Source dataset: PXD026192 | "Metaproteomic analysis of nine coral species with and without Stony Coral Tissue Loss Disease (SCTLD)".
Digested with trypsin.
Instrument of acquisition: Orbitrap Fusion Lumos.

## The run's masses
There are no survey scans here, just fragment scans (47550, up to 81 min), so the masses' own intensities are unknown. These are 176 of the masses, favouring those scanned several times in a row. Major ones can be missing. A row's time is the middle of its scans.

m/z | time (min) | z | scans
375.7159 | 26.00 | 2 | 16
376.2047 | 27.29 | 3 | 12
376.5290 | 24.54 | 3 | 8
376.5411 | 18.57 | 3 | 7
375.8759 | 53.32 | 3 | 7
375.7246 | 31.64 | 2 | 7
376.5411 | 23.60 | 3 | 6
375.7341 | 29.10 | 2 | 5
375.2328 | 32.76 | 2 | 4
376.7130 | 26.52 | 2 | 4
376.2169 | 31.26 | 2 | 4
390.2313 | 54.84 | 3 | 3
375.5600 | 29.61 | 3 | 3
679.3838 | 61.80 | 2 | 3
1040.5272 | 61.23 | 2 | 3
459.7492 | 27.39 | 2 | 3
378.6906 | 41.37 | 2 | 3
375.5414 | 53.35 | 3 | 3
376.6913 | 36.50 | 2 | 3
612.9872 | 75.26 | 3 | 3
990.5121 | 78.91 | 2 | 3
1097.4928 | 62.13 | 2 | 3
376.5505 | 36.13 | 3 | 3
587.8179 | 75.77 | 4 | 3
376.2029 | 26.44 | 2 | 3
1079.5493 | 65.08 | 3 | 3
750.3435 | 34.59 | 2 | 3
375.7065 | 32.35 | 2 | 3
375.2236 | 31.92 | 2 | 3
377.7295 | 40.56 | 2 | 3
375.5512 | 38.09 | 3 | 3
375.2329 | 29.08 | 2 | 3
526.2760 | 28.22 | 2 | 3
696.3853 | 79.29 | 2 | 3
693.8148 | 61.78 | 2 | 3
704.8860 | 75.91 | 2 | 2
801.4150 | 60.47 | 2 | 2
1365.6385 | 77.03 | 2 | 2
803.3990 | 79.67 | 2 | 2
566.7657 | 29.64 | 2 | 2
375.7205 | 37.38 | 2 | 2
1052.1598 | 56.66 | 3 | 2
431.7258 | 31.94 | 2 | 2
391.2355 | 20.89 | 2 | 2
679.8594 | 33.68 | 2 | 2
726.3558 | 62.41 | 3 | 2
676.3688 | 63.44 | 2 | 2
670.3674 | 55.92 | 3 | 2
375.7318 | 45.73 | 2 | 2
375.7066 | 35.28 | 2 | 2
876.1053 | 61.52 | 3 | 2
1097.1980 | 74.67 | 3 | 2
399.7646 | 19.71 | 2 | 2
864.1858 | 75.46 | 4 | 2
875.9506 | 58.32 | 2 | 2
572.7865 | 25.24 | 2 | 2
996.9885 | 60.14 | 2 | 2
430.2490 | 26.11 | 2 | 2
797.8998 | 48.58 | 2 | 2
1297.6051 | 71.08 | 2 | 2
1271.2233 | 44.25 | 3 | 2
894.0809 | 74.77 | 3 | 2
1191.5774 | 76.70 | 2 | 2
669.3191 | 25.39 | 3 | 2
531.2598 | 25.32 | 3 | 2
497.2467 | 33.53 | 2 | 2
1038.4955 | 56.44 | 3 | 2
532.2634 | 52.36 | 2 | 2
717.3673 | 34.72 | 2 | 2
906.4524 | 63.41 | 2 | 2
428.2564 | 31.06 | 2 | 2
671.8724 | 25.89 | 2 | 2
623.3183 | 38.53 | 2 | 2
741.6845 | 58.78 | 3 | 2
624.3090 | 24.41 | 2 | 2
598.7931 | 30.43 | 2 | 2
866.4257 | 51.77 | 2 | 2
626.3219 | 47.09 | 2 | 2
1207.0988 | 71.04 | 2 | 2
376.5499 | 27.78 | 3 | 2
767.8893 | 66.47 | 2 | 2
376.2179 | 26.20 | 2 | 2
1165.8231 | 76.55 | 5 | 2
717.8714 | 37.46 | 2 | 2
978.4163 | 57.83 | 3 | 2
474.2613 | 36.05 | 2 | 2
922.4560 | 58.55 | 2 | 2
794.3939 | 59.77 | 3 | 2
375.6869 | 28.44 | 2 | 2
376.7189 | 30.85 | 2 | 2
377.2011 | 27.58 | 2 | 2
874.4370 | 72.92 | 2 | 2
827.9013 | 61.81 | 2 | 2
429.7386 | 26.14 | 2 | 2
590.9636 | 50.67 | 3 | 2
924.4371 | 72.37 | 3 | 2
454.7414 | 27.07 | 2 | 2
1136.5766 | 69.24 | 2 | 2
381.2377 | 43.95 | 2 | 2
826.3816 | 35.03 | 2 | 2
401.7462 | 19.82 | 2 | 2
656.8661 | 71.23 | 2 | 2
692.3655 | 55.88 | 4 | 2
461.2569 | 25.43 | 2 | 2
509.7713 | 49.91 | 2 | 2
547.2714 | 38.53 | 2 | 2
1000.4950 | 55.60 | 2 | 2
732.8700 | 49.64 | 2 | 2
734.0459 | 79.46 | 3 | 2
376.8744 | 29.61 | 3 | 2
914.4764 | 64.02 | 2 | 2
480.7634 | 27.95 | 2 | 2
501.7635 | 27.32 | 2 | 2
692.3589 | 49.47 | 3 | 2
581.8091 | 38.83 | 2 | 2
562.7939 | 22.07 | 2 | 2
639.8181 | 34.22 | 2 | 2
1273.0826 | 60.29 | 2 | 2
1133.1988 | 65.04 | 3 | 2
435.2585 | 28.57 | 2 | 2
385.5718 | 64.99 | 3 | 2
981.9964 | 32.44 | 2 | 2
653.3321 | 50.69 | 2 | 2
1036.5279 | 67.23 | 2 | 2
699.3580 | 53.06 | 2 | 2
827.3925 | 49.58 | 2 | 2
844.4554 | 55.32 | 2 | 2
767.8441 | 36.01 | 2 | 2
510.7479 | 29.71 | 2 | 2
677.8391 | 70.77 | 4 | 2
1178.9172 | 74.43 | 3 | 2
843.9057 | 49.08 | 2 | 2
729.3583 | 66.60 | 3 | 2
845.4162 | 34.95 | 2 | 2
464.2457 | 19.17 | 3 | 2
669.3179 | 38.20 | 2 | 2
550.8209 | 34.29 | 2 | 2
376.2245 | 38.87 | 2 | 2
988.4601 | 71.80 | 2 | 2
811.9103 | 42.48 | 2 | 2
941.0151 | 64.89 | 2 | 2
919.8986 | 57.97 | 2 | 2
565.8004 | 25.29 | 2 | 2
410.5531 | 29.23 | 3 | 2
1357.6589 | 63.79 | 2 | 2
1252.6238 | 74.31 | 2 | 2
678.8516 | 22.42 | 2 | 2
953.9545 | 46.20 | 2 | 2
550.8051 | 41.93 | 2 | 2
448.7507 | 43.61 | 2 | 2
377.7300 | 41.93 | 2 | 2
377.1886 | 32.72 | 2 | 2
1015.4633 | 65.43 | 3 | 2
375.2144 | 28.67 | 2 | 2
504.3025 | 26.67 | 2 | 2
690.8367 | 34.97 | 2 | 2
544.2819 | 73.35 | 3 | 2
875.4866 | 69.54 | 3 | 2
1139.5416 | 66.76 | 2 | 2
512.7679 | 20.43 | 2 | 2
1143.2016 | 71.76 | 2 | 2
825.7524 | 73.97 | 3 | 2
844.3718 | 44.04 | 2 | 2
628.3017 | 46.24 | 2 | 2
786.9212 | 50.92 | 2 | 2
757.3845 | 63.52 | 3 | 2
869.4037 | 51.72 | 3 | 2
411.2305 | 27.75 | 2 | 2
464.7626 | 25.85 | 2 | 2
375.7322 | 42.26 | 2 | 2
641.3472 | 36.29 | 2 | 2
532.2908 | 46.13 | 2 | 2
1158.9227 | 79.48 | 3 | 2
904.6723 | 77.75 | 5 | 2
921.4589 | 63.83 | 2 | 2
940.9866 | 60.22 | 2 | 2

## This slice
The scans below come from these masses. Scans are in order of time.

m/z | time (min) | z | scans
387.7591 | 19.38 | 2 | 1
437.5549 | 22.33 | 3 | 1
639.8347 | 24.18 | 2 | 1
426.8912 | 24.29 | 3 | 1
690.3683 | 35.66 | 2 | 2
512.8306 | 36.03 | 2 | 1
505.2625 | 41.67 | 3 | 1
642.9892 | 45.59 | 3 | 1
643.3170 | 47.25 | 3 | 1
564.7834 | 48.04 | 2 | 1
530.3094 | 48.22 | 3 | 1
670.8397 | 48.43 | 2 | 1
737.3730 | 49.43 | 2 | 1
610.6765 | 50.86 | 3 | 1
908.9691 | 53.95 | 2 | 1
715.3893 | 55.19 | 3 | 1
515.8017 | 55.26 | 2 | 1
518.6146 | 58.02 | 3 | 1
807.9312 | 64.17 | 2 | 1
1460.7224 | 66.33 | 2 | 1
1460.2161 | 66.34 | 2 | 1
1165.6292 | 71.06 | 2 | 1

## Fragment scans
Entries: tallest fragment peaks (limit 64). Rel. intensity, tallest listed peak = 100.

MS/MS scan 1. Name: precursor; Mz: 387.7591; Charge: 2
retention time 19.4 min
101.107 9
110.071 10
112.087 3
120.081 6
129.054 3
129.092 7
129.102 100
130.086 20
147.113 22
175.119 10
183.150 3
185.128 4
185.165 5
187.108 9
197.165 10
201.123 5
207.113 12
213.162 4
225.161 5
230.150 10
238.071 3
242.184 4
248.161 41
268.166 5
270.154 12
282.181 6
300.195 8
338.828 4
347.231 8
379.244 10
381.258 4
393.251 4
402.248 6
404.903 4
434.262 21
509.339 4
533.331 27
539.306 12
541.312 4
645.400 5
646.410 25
Peak labels: [(129.10, "y1-H2O"), (248.16, "y2"), (533.33, "y5"), (646.41, "y6"), (147.11, "y1"), (434.26, "y4"), (130.09, "y1-NH3"), (379.24, "prec-NH3 2+"), (230.15, "y2-H2O"), (187.11, "internal VS"), (101.11, "a1"), (347.23, "y3"), (300.20, "internal LVS"), (282.18, "internal LVS-H2O"), (225.16, "b2-NH3"), (185.17, "internal LV-CO"), (201.12, "internal VT"), (213.16, "internal LV"), (242.18, "b2")]
Top candidate: KLVSVTK, 0.95

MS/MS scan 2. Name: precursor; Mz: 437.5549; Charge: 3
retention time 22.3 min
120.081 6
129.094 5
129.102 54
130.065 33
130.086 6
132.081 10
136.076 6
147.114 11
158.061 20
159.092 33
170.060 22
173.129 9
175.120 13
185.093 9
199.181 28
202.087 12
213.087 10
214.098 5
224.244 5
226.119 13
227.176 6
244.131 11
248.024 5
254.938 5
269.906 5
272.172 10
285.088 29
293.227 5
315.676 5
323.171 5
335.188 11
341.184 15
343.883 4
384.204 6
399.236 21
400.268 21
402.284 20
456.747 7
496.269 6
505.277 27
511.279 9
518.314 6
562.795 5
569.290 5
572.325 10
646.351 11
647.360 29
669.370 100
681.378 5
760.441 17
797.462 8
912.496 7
Peak labels: [(669.37, "y6"), (159.09, "imm. W"), (505.28, "y9 2+"), (399.24, "y7 2+"), (400.27, "y3"), (341.18, "internal PDK"), (175.12, "y1"), (335.19, "y6 2+"), (272.17, "y2"), (572.33, "y5"), (797.46, "y7"), (912.50, "y8"), (456.75, "y8 2+"), (496.27, "y9-H2O 2+"), (562.80, "y10 2+")]
Top candidate: WDPDKPGDKPR, 0.99

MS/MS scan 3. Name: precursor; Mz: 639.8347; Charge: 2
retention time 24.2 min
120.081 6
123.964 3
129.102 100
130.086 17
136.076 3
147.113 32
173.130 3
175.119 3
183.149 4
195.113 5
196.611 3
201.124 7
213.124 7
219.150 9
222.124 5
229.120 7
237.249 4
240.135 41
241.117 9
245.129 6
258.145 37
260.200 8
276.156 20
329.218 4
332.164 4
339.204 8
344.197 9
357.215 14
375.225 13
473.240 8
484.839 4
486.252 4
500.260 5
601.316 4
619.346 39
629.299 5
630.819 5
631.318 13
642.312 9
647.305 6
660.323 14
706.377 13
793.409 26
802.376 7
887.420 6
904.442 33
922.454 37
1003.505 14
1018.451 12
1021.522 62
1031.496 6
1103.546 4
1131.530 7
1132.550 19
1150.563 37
Peak labels: [(129.10, "y1-H2O"), (1021.52, "y9"), (240.14, "b2-H2O"), (619.35, "y5"), (922.45, "y8"), (258.15, "b2"), (1150.56, "y10"), (904.44, "b8"), (147.11, "y1"), (793.41, "y7"), (276.16, "y2"), (1132.55, "b10"), (130.09, "y1-NH3"), (660.32, "b6"), (1003.51, "b9"), (357.22, "b3"), (631.32, "prec-NH3 2+"), (706.38, "y6"), (375.23, "y3"), (642.31, "b6-H2O"), (344.20, "internal PFV"), (241.12, "b2-NH3"), (473.24, "internal PFVE"), (339.20, "b3-H2O"), (229.12, "internal EV"), (201.12, "internal EV-CO"), (245.13, "internal PF"), (887.42, "b8-NH3"), (120.08, "imm. F"), (486.25, "b4"), (332.16, "internal SPF"), (329.22, "a3")]
Top candidate: KEVESSPFVEK, 0.99

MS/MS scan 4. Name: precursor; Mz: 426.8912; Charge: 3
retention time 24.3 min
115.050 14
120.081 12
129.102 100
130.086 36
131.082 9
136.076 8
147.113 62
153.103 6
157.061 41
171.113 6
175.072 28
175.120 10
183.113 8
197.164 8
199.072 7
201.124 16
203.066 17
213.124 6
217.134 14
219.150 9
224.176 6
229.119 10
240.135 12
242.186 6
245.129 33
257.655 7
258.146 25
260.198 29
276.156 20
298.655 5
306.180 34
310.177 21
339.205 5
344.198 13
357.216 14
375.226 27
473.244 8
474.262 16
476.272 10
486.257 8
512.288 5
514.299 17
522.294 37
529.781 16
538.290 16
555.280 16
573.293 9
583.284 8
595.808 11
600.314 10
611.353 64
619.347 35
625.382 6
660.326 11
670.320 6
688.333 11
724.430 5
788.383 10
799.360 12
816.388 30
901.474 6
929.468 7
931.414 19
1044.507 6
Same neutral mass as scan 3, at another charge and at about the same time. Shared peaks include that scan's b2, b3, b4, b6, y1, y2, y3 and y5.
Peak labels: [(129.10, "y1-H2O"), (147.11, "y1"), (522.29, "y4"), (130.09, "y1-NH3"), (619.35, "y5"), (375.23, "y3"), (258.15, "b2"), (310.18, "y5 2+"), (276.16, "y2"), (555.28, "b5-H2O"), (357.22, "b3"), (344.20, "internal PFV"), (240.14, "b2-H2O"), (120.08, "imm. F"), (660.33, "b6"), (573.29, "b5"), (486.26, "b4"), (473.24, "internal PFVE"), (339.21, "b3-H2O")]
Top candidate: KEVESSPFVEK, 0.99

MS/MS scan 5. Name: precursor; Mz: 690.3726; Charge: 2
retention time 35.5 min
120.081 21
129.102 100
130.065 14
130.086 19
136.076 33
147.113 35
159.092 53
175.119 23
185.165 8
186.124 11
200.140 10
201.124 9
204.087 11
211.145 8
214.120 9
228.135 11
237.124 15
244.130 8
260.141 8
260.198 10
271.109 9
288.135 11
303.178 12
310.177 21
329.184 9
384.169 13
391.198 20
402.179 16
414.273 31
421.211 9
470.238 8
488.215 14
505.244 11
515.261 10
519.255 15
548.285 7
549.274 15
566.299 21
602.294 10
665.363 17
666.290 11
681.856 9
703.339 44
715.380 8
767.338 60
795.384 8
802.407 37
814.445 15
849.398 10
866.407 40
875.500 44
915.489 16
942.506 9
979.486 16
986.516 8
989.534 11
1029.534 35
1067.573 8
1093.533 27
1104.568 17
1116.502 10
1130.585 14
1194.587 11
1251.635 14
Peak labels: [(129.10, "y1-H2O"), (875.50, "y7"), (147.11, "y1"), (136.08, "imm. Y"), (310.18, "y2"), (120.08, "imm. F"), (566.30, "y4"), (391.20, "b3"), (130.09, "y1-NH3"), (665.36, "y5"), (1104.57, "y9"), (814.45, "b7"), (549.27, "y4-NH3"), (519.26, "internal VQQY"), (1251.64, "y10"), (488.22, "b4-NH3"), (989.53, "y8"), (505.24, "b4"), (602.29, "b5"), (421.21, "y3-NH3"), (681.86, "prec-NH3 2+"), (942.51, "b8"), (715.38, "b6"), (548.29, "y4-H2O")]
Top candidate: KFN(deam)NPLVQQYK, 0.98

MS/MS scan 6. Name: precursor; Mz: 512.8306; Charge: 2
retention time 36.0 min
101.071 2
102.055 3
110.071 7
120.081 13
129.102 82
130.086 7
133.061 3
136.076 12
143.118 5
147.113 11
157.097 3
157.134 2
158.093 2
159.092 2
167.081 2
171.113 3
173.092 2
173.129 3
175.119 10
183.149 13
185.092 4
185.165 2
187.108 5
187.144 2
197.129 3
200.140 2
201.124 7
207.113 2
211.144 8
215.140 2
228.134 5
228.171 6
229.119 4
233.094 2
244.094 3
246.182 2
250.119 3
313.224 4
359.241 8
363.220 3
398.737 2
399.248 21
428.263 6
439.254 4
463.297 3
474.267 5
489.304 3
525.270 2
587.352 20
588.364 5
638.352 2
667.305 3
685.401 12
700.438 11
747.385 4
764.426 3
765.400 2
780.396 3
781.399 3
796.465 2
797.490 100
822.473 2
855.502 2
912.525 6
Peak labels: [(797.49, "y7"), (399.25, "y7 2+"), (587.35, "y5"), (700.44, "y6"), (175.12, "y1"), (359.24, "y3"), (211.14, "b2-NH3"), (228.17, "b2"), (474.27, "y4"), (439.25, "internal PLLN(deam)"), (463.30, "y8 2+"), (158.09, "y1-NH3")]
Top candidate: VKPLLN(deam)IAR, 0.99

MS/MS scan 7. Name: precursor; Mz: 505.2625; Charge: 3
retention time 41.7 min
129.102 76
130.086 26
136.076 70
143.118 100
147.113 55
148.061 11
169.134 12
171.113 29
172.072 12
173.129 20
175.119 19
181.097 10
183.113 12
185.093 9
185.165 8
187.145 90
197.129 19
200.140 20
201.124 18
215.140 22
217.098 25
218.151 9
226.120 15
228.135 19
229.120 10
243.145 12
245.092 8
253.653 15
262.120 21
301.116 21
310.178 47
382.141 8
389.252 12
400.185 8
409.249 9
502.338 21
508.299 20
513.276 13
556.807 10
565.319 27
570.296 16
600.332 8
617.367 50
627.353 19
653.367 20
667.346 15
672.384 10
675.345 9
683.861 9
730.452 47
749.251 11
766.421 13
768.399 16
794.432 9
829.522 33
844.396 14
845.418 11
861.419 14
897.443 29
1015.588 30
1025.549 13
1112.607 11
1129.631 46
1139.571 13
Peak labels: -
Top candidate: no peptide assigned

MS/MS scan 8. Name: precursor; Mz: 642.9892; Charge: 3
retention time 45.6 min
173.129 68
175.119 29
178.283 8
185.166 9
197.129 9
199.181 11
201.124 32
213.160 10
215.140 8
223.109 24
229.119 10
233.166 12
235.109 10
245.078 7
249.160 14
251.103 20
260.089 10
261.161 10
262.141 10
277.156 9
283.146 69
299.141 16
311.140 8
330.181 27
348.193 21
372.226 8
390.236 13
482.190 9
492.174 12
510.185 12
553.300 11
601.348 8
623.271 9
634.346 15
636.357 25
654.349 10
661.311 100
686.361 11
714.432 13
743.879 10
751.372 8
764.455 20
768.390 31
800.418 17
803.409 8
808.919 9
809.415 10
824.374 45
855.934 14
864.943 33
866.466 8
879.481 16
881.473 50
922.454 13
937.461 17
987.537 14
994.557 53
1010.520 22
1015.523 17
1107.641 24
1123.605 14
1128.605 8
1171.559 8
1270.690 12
Peak labels: [(283.15, "a2"), (994.56, "y8"), (881.47, "y7"), (768.39, "y6"), (1107.64, "y9"), (390.24, "y3"), (1270.69, "y10"), (553.30, "y4"), (654.35, "y5"), (262.14, "y2"), (809.42, "y14 2+ M+1"), (260.09, "internal SGD"), (277.16, "y4 2+"), (808.92, "y14 2+"), (372.23, "y3-H2O"), (311.14, "b2"), (751.37, "y6-NH3")]
Top candidate: FYSGDSYIILNTYKDK, 0.99

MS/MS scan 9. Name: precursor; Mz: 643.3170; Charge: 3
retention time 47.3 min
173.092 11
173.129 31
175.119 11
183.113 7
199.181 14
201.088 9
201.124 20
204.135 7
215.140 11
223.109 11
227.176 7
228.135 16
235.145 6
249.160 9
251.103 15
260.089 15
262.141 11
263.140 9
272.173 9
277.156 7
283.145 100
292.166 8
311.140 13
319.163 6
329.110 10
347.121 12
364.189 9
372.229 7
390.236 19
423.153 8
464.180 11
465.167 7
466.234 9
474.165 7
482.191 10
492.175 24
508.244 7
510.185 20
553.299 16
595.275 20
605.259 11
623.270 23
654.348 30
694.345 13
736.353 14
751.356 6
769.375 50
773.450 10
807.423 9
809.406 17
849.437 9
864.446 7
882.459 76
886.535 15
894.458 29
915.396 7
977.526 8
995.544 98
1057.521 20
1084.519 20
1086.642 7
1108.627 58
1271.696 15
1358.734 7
Compared with scan 8, this peptide measures about 0.98 Da heavier. Shared peaks include that scan's b2, y2, y3, y4, y4 2+ and y5. Shifted by that mass: scan 8's y6 to 769.38, y7 to 882.46, y8 to 995.54, y9 to 1108.63, y10 to 1271.70.
Peak labels: [(283.15, "a2"), (995.54, "y8"), (882.46, "y7"), (1108.63, "y9"), (769.38, "y6"), (654.35, "y5"), (390.24, "y3"), (809.41, "y14 2+"), (553.30, "y4"), (251.10, "internal YS"), (1271.70, "y10"), (260.09, "internal SGD"), (199.18, "internal II-CO"), (311.14, "b2"), (347.12, "internal SGDS"), (223.11, "internal YS-CO"), (262.14, "y2"), (364.19, "internal SYI"), (423.15, "internal YSGD"), (977.53, "y8-H2O"), (292.17, "internal YK"), (864.45, "y7-H2O"), (277.16, "y4 2+"), (227.18, "internal II"), (1358.73, "y11"), (508.24, "internal N(deam)TYK"), (372.23, "y3-H2O"), (915.40, "b8-H2O"), (319.16, "y5-NH3 2+")]
Top candidate: FYSGDSYIILN(deam)TYKDK, 0.99

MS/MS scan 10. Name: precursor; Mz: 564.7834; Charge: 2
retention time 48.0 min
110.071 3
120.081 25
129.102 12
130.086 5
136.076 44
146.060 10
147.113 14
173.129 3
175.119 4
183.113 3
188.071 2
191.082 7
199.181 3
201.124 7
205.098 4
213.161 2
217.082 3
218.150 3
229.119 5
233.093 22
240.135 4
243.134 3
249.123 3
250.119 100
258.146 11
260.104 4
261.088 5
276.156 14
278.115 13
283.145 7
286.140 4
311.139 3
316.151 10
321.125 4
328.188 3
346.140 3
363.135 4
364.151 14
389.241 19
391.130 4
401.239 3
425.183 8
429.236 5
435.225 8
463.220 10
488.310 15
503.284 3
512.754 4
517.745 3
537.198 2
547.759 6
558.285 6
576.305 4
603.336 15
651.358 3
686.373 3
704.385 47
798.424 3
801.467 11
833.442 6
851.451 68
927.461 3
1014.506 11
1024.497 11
Peak labels: [(250.12, "a2"), (851.45, "y7"), (704.39, "y6"), (136.08, "imm. Y"), (120.08, "imm. F"), (389.24, "y3"), (488.31, "y4"), (603.34, "y5"), (276.16, "y2"), (364.15, "internal FTD"), (147.11, "y1"), (278.12, "b2"), (129.10, "y1-H2O"), (258.15, "y2-H2O"), (316.15, "internal TDV"), (463.22, "internal FTDV"), (425.18, "b3"), (283.15, "internal YF-CO"), (833.44, "y7-H2O"), (429.24, "internal TDVL"), (130.09, "y1-NH3"), (261.09, "b2-NH3"), (260.10, "b2-H2O"), (217.08, "internal TD"), (346.14, "internal FTD-H2O"), (243.13, "internal LE"), (249.12, "internal FT"), (311.14, "internal YF"), (686.37, "y6-H2O"), (328.19, "internal DVL"), (213.16, "internal VL")]
Top candidate: NYFTDVLEK, 0.99

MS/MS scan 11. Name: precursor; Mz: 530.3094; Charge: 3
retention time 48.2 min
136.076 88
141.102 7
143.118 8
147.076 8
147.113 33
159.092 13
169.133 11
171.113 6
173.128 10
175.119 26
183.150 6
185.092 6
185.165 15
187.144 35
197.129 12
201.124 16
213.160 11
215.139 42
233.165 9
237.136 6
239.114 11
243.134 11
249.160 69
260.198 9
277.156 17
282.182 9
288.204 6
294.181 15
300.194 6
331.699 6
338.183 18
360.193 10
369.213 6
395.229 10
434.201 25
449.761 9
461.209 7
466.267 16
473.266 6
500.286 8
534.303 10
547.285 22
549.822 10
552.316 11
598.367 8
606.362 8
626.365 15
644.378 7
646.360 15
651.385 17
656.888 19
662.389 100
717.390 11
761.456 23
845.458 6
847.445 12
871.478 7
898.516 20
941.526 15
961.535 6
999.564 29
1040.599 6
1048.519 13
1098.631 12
Peak labels: [(662.39, "y6"), (136.08, "imm. Y"), (249.16, "a2"), (215.14, "internal TL"), (187.14, "internal TL-CO"), (147.11, "y1"), (999.56, "y9"), (761.46, "y7"), (898.52, "y8"), (656.89, "y12 2+"), (338.18, "internal VTH"), (277.16, "b2"), (201.12, "internal VT"), (466.27, "y4"), (294.18, "y2"), (185.17, "internal LV-CO"), (1098.63, "y10"), (197.13, "internal VP"), (239.11, "internal TH"), (169.13, "internal VP-CO"), (213.16, "internal LV"), (173.13, "internal VT-CO"), (360.19, "b3-H2O"), (549.82, "y10 2+"), (395.23, "y3"), (449.76, "y8 2+"), (500.29, "y9 2+"), (143.12, "internal VA-CO"), (606.36, "y11 2+"), (644.38, "y6-H2O"), (237.14, "internal HV"), (171.11, "internal VA"), (369.21, "internal PVAT"), (331.70, "y6 2+")]
Top candidate: LYTLVTHVPVATFK, 0.99

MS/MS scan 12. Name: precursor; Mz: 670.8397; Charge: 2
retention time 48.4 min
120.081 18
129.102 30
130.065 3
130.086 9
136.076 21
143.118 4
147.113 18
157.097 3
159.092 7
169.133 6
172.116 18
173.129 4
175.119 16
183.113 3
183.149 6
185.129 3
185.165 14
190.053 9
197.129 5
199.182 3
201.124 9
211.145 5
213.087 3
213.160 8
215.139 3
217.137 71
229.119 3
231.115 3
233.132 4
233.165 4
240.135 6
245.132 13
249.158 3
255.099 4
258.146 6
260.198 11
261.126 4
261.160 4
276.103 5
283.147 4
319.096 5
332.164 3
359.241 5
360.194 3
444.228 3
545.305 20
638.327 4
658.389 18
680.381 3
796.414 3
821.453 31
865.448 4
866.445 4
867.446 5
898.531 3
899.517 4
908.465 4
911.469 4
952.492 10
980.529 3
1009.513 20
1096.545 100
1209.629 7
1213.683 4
Peak labels: [(1096.55, "y10"), (217.14, "a2"), (821.45, "y7"), (136.08, "imm. Y"), (545.31, "y5"), (1009.51, "y9"), (658.39, "y6"), (175.12, "y1"), (245.13, "b2"), (952.49, "y8"), (201.12, "internal IS"), (1209.63, "y11"), (240.14, "internal ISG-H2O"), (258.15, "internal ISG"), (359.24, "y3"), (276.10, "internal SGM"), (173.13, "internal IS-CO"), (183.11, "internal IS-H2O"), (332.16, "b3"), (185.13, "internal IA")]
Top candidate: MISGMYLGEIAR, 0.99

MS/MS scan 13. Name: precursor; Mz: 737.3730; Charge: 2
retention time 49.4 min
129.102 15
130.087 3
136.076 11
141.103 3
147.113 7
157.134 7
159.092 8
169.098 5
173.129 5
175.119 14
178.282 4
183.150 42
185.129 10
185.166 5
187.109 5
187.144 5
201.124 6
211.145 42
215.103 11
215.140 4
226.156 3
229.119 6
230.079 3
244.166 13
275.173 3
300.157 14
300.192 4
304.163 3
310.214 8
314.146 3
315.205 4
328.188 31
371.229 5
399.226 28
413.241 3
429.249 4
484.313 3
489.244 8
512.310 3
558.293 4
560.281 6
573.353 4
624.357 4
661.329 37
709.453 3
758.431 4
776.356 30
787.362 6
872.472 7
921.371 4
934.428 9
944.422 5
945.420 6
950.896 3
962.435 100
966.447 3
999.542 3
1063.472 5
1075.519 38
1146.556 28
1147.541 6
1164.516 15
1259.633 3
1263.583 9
Peak labels: [(962.44, "y8"), (1075.52, "y9"), (661.33, "y6"), (328.19, "b3"), (776.36, "y7"), (399.23, "b4"), (1146.56, "y10"), (300.16, "internal N(deam)IA"), (175.12, "y1"), (215.10, "b2"), (185.13, "internal IA"), (159.09, "imm. W"), (489.24, "y4"), (157.13, "internal IA-CO"), (201.12, "internal N(deam)I-CO"), (560.28, "y5"), (945.42, "y8-H2O M+1"), (229.12, "internal N(deam)I"), (944.42, "y8-H2O"), (187.11, "a2"), (371.23, "a4"), (300.19, "a3"), (413.24, "internal N(deam)IAI"), (512.31, "b5"), (304.16, "y2"), (484.31, "a5"), (1259.63, "y11")]
Top candidate: VN(deam)IAIWDTAGQER, 0.98

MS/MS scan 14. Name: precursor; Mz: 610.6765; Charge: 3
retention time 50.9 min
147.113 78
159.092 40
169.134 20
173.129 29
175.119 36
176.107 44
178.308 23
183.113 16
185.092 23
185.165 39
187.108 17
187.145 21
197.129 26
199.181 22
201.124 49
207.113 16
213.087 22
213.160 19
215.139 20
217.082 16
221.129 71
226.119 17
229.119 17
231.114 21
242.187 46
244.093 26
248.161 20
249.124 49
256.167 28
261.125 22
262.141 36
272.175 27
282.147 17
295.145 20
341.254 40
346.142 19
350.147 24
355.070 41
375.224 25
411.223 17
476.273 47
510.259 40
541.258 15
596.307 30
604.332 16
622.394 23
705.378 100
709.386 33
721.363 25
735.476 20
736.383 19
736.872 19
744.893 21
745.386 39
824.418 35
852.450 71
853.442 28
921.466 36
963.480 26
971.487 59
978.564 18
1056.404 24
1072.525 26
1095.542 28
Peak labels: [(705.38, "y6"), (147.11, "y1"), (852.45, "y7"), (476.27, "y4"), (242.19, "b2"), (510.26, "internal PPSIN(deam)"), (341.25, "b3"), (745.39, "y13 2+"), (262.14, "y2"), (1095.54, "y9"), (963.48, "y8-NH3"), (375.22, "y3"), (622.39, "b6"), (735.48, "b7"), (736.38, "y13-H2O 2+"), (736.87, "y13-NH3 2+"), (978.56, "b9"), (282.15, "internal PPS"), (604.33, "y5")]
Top candidate: LKVPPSIN(deam)QFTQTLDK, 0.85; alternatively LKVPPSINQ(deam)FTQTLDK, 0.05
These differ only in where the modification sits.

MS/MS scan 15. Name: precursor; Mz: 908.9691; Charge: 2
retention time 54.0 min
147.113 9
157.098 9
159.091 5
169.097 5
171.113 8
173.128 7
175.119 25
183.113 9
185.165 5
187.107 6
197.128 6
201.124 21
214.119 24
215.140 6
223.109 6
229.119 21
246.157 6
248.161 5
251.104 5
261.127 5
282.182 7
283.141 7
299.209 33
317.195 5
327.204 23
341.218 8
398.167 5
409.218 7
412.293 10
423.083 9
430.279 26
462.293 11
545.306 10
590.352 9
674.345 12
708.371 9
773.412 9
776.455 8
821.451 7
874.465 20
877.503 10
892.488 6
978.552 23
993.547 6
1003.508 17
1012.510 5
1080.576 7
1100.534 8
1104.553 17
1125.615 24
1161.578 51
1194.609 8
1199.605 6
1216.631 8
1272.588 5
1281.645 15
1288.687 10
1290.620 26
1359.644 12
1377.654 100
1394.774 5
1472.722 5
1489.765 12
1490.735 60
Peak labels: [(1377.65, "y13"), (1490.74, "y14"), (1161.58, "y11"), (299.21, "a4"), (1290.62, "y12"), (430.28, "y4"), (175.12, "y1"), (214.12, "b3"), (327.20, "b4"), (229.12, "internal VE"), (201.12, "internal IS"), (874.47, "y8"), (1104.55, "y10"), (1003.51, "y9"), (1359.64, "y13-H2O"), (674.35, "y6"), (545.31, "y5"), (773.41, "y7"), (183.11, "internal IS-H2O"), (157.10, "b2"), (171.11, "internal GI"), (173.13, "internal IS-CO"), (246.16, "y2"), (1472.72, "y14-H2O"), (317.20, "y3")]
Top candidate: GVGIISEGTETVEDIAAR, 0.99

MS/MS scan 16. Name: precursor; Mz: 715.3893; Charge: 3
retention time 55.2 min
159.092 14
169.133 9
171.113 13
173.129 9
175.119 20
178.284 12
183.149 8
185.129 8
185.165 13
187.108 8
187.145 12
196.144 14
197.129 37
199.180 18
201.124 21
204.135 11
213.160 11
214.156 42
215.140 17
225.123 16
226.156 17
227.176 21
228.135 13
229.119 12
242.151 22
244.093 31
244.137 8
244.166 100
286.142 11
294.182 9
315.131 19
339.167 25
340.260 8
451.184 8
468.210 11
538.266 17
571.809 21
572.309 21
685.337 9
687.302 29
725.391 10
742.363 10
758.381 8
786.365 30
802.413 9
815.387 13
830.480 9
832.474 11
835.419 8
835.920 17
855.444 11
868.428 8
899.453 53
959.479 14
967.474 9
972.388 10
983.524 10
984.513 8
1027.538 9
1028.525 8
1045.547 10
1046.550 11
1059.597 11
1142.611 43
Peak labels: [(244.17, "y2"), (1142.61, "y10"), (214.16, "a2"), (687.30, "internal PPFETD"), (339.17, "b3-NH3"), (242.15, "b2"), (572.31, "y10 2+ M+1"), (571.81, "y10 2+"), (315.13, "internal NEA"), (538.27, "b5-H2O"), (835.92, "b15-H2O 2+ M+1"), (226.16, "y2-H2O"), (225.12, "b2-NH3"), (468.21, "b4-NH3"), (855.44, "b8-H2O"), (983.52, "b9-H2O"), (685.34, "b6-H2O"), (984.51, "b9-NH3"), (1028.53, "y9-NH3"), (835.42, "b15-H2O 2+")]
Top candidate: QINEAFGIKPPFETDVIPK picked at isotope +1, 0.60

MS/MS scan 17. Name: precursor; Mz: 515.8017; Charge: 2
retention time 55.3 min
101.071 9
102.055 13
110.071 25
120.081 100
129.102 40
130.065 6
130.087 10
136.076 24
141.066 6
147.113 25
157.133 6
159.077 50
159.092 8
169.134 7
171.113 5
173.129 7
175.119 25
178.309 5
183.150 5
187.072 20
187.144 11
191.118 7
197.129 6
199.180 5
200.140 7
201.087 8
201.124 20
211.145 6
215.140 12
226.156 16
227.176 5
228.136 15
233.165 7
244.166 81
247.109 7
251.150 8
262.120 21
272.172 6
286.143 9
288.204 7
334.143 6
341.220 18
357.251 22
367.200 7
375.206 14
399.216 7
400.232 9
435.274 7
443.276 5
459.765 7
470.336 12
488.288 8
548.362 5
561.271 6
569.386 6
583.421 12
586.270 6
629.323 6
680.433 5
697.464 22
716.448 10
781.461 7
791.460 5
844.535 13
Peak labels: [(120.08, "imm. F"), (244.17, "y2"), (159.08, "a2"), (129.10, "y1-H2O"), (147.11, "y1"), (357.25, "y3"), (697.46, "y6"), (262.12, "internal FN"), (187.07, "b2"), (341.22, "internal NIL"), (226.16, "y2-H2O"), (228.14, "internal NI"), (375.21, "internal FNI"), (844.54, "y7"), (470.34, "y4"), (583.42, "y5"), (130.09, "y1-NH3"), (488.29, "internal FNIL"), (200.14, "internal NI-CO"), (334.14, "b3"), (211.15, "internal LP"), (561.27, "b5"), (183.15, "internal LP-CO"), (199.18, "internal IL-CO"), (227.18, "internal IL"), (680.43, "y6-NH3")]
Top candidate: DAFNILLPK, 0.99

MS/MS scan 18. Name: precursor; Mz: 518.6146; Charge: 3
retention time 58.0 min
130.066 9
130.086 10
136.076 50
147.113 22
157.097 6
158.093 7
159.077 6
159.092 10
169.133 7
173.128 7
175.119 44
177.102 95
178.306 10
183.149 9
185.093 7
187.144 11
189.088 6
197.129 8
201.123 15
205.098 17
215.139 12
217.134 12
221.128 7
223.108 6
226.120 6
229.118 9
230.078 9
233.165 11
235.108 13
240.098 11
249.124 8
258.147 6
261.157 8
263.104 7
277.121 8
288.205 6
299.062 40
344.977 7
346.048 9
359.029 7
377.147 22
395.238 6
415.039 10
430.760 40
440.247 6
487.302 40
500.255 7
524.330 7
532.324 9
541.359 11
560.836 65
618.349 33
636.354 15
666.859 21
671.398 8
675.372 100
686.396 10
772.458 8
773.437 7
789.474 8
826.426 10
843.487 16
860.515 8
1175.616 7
Peak labels: [(675.37, "y11 2+"), (177.10, "a2"), (560.84, "y9 2+"), (175.12, "y1"), (430.76, "y7 2+"), (487.30, "y8 2+"), (618.35, "y10 2+"), (377.15, "internal FND"), (666.86, "y11-NH3 2+"), (205.10, "b2"), (843.49, "y7-NH3"), (235.11, "internal DF-CO"), (541.36, "y4"), (230.08, "internal ND"), (860.52, "y7"), (789.47, "y6"), (249.12, "internal TF"), (671.40, "y5-NH3"), (524.33, "y4-NH3"), (158.09, "y1-NH3"), (221.13, "internal TF-CO"), (263.10, "internal DF"), (395.24, "y6 2+")]
Top candidate: GFNDFIATFPLRR, 0.99

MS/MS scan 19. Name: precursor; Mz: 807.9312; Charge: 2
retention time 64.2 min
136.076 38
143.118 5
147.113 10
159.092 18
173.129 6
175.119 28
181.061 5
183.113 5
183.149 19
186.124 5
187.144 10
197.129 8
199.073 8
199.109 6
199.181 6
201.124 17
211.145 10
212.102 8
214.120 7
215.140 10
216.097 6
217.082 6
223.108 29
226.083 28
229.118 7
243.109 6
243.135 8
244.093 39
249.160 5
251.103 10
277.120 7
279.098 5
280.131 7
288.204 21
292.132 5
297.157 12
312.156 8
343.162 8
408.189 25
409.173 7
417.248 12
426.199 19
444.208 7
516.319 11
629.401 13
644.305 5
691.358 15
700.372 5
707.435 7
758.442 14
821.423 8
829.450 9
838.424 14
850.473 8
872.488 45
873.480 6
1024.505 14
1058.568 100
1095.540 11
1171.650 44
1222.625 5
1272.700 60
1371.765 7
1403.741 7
Peak labels: [(1058.57, "y8"), (1272.70, "y10"), (872.49, "y7"), (1171.65, "y9"), (244.09, "b2"), (175.12, "y1"), (226.08, "b2-H2O"), (288.20, "y2"), (426.20, "b4-H2O"), (159.09, "imm. W"), (201.12, "internal VT"), (758.44, "y6"), (629.40, "y5"), (417.25, "y3"), (516.32, "y4"), (215.14, "internal TL"), (187.14, "internal TL-CO"), (343.16, "b3"), (243.14, "internal EL"), (197.13, "internal TL-H2O"), (214.12, "internal NV"), (444.21, "b4"), (229.12, "internal VE"), (1371.77, "y11"), (216.10, "a2"), (173.13, "internal VT-CO"), (183.11, "internal VT-H2O"), (186.12, "internal NV-CO")]
Top candidate: ENVTLWNELVELR, 0.99

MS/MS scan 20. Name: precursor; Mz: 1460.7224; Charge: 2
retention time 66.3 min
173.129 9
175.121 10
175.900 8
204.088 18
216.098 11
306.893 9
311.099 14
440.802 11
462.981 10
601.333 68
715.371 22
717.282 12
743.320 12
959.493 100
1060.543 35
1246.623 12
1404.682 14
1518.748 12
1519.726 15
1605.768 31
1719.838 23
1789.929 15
Peak labels: [(959.49, "y8"), (601.33, "y5"), (1060.54, "y9"), (1605.77, "y14"), (715.37, "y6"), (1404.68, "y12"), (743.32, "b8-NH3"), (1246.62, "y10"), (1518.75, "y13"), (216.10, "b3"), (175.12, "y1")]
Top candidate: SGAISTNELQQALSNGTWTPFNPETVR picked at isotope +2, 0.55; alternatively SGAISTNELQQALSN(deam)GTWTPFNPETVR picked at isotope +1, 0.30; alternatively SGAISTN(deam)ELQQALSNGTWTPFNPETVR picked at isotope +1, 0.05
A deamidated peptide is hard to tell from a heavier isotope of the unmodified one.

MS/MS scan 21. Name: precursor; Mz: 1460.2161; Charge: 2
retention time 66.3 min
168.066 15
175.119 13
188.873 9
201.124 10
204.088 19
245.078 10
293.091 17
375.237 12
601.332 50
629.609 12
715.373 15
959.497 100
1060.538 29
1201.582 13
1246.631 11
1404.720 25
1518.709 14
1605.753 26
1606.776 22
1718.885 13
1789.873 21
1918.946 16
Peak labels: [(959.50, "y8"), (601.33, "y5"), (1060.54, "y9"), (1605.75, "y14"), (1789.87, "y16"), (715.37, "y6"), (1518.71, "y13"), (175.12, "y1"), (1201.58, "b12"), (375.24, "y3"), (1246.63, "y10"), (245.08, "internal N(deam)E"), (201.12, "internal IS")]
Top candidate: SGAISTN(deam)ELQQALSNGTWTPFNPETVR, 0.40; alternatively SGAISTNELQQ(deam)ALSNGTWTPFNPETVR, 0.30; alternatively SGAISTNELQ(deam)QALSNGTWTPFNPETVR, 0.10; alternatively SGAISTNELQQALSNGTWTPFNPETVR picked at isotope +1, 0.10
A deamidated peptide is hard to tell from a heavier isotope of the unmodified one.

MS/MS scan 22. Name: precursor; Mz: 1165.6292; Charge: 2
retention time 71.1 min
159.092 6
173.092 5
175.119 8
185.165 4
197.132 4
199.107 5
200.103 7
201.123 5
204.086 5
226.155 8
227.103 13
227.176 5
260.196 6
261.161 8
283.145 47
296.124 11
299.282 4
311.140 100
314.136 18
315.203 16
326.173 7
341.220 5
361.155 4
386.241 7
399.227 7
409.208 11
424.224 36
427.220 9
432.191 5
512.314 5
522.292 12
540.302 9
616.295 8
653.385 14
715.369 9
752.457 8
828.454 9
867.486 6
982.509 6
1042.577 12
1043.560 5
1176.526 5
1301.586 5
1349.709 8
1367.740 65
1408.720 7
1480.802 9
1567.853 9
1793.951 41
Peak labels: [(311.14, "b2"), (1367.74, "y13"), (283.15, "a2"), (1793.95, "y17"), (424.22, "b3"), (314.14, "internal PES"), (315.20, "y3"), (653.39, "internal PLDTLL"), (227.10, "internal PE"), (1042.58, "y10"), (296.12, "internal PES-H2O"), (540.30, "internal PLDTL"), (427.22, "internal LPES"), (1567.85, "y15"), (828.45, "y8"), (715.37, "y7"), (616.30, "y6"), (261.16, "internal FI"), (226.16, "internal PK"), (326.17, "internal PLD"), (386.24, "y4"), (199.11, "internal PE-CO"), (201.12, "y2-NH3"), (227.18, "internal IL")]
Top candidate: YFILPESLPLDTLLVDDAPKA, 0.99

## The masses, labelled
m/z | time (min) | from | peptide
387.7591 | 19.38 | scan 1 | KLVSVTK
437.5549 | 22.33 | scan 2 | WDPDKPGDKPR
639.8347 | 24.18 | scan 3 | KEVESSPFVEK
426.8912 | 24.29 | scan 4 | KEVESSPFVEK
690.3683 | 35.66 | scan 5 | KFN(deam)NPLVQQYK
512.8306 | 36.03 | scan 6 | VKPLLN(deam)IAR
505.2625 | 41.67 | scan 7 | unknown
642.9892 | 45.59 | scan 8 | FYSGDSYIILNTYKDK
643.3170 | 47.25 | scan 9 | FYSGDSYIILN(deam)TYKDK
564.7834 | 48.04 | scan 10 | NYFTDVLEK
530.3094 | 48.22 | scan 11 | LYTLVTHVPVATFK
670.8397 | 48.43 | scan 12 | MISGMYLGEIAR
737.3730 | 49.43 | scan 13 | VN(deam)IAIWDTAGQER
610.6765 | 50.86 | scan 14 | LKVPPSIN(deam)QFTQTLDK (site uncertain)
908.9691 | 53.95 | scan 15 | GVGIISEGTETVEDIAAR
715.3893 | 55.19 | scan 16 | QINEAFGIKPPFETDVIPK picked at isotope +1 (uncertain)
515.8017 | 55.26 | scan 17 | DAFNILLPK
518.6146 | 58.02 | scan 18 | GFNDFIATFPLRR
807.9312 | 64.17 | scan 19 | ENVTLWNELVELR
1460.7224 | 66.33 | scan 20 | SGAISTNELQQALSNGTWTPFNPETVR picked at isotope +2 (uncertain)
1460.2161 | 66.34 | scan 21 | SGAISTN(deam)ELQQALSNGTWTPFNPETVR (uncertain)
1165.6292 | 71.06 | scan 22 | YFILPESLPLDTLLVDDAPKA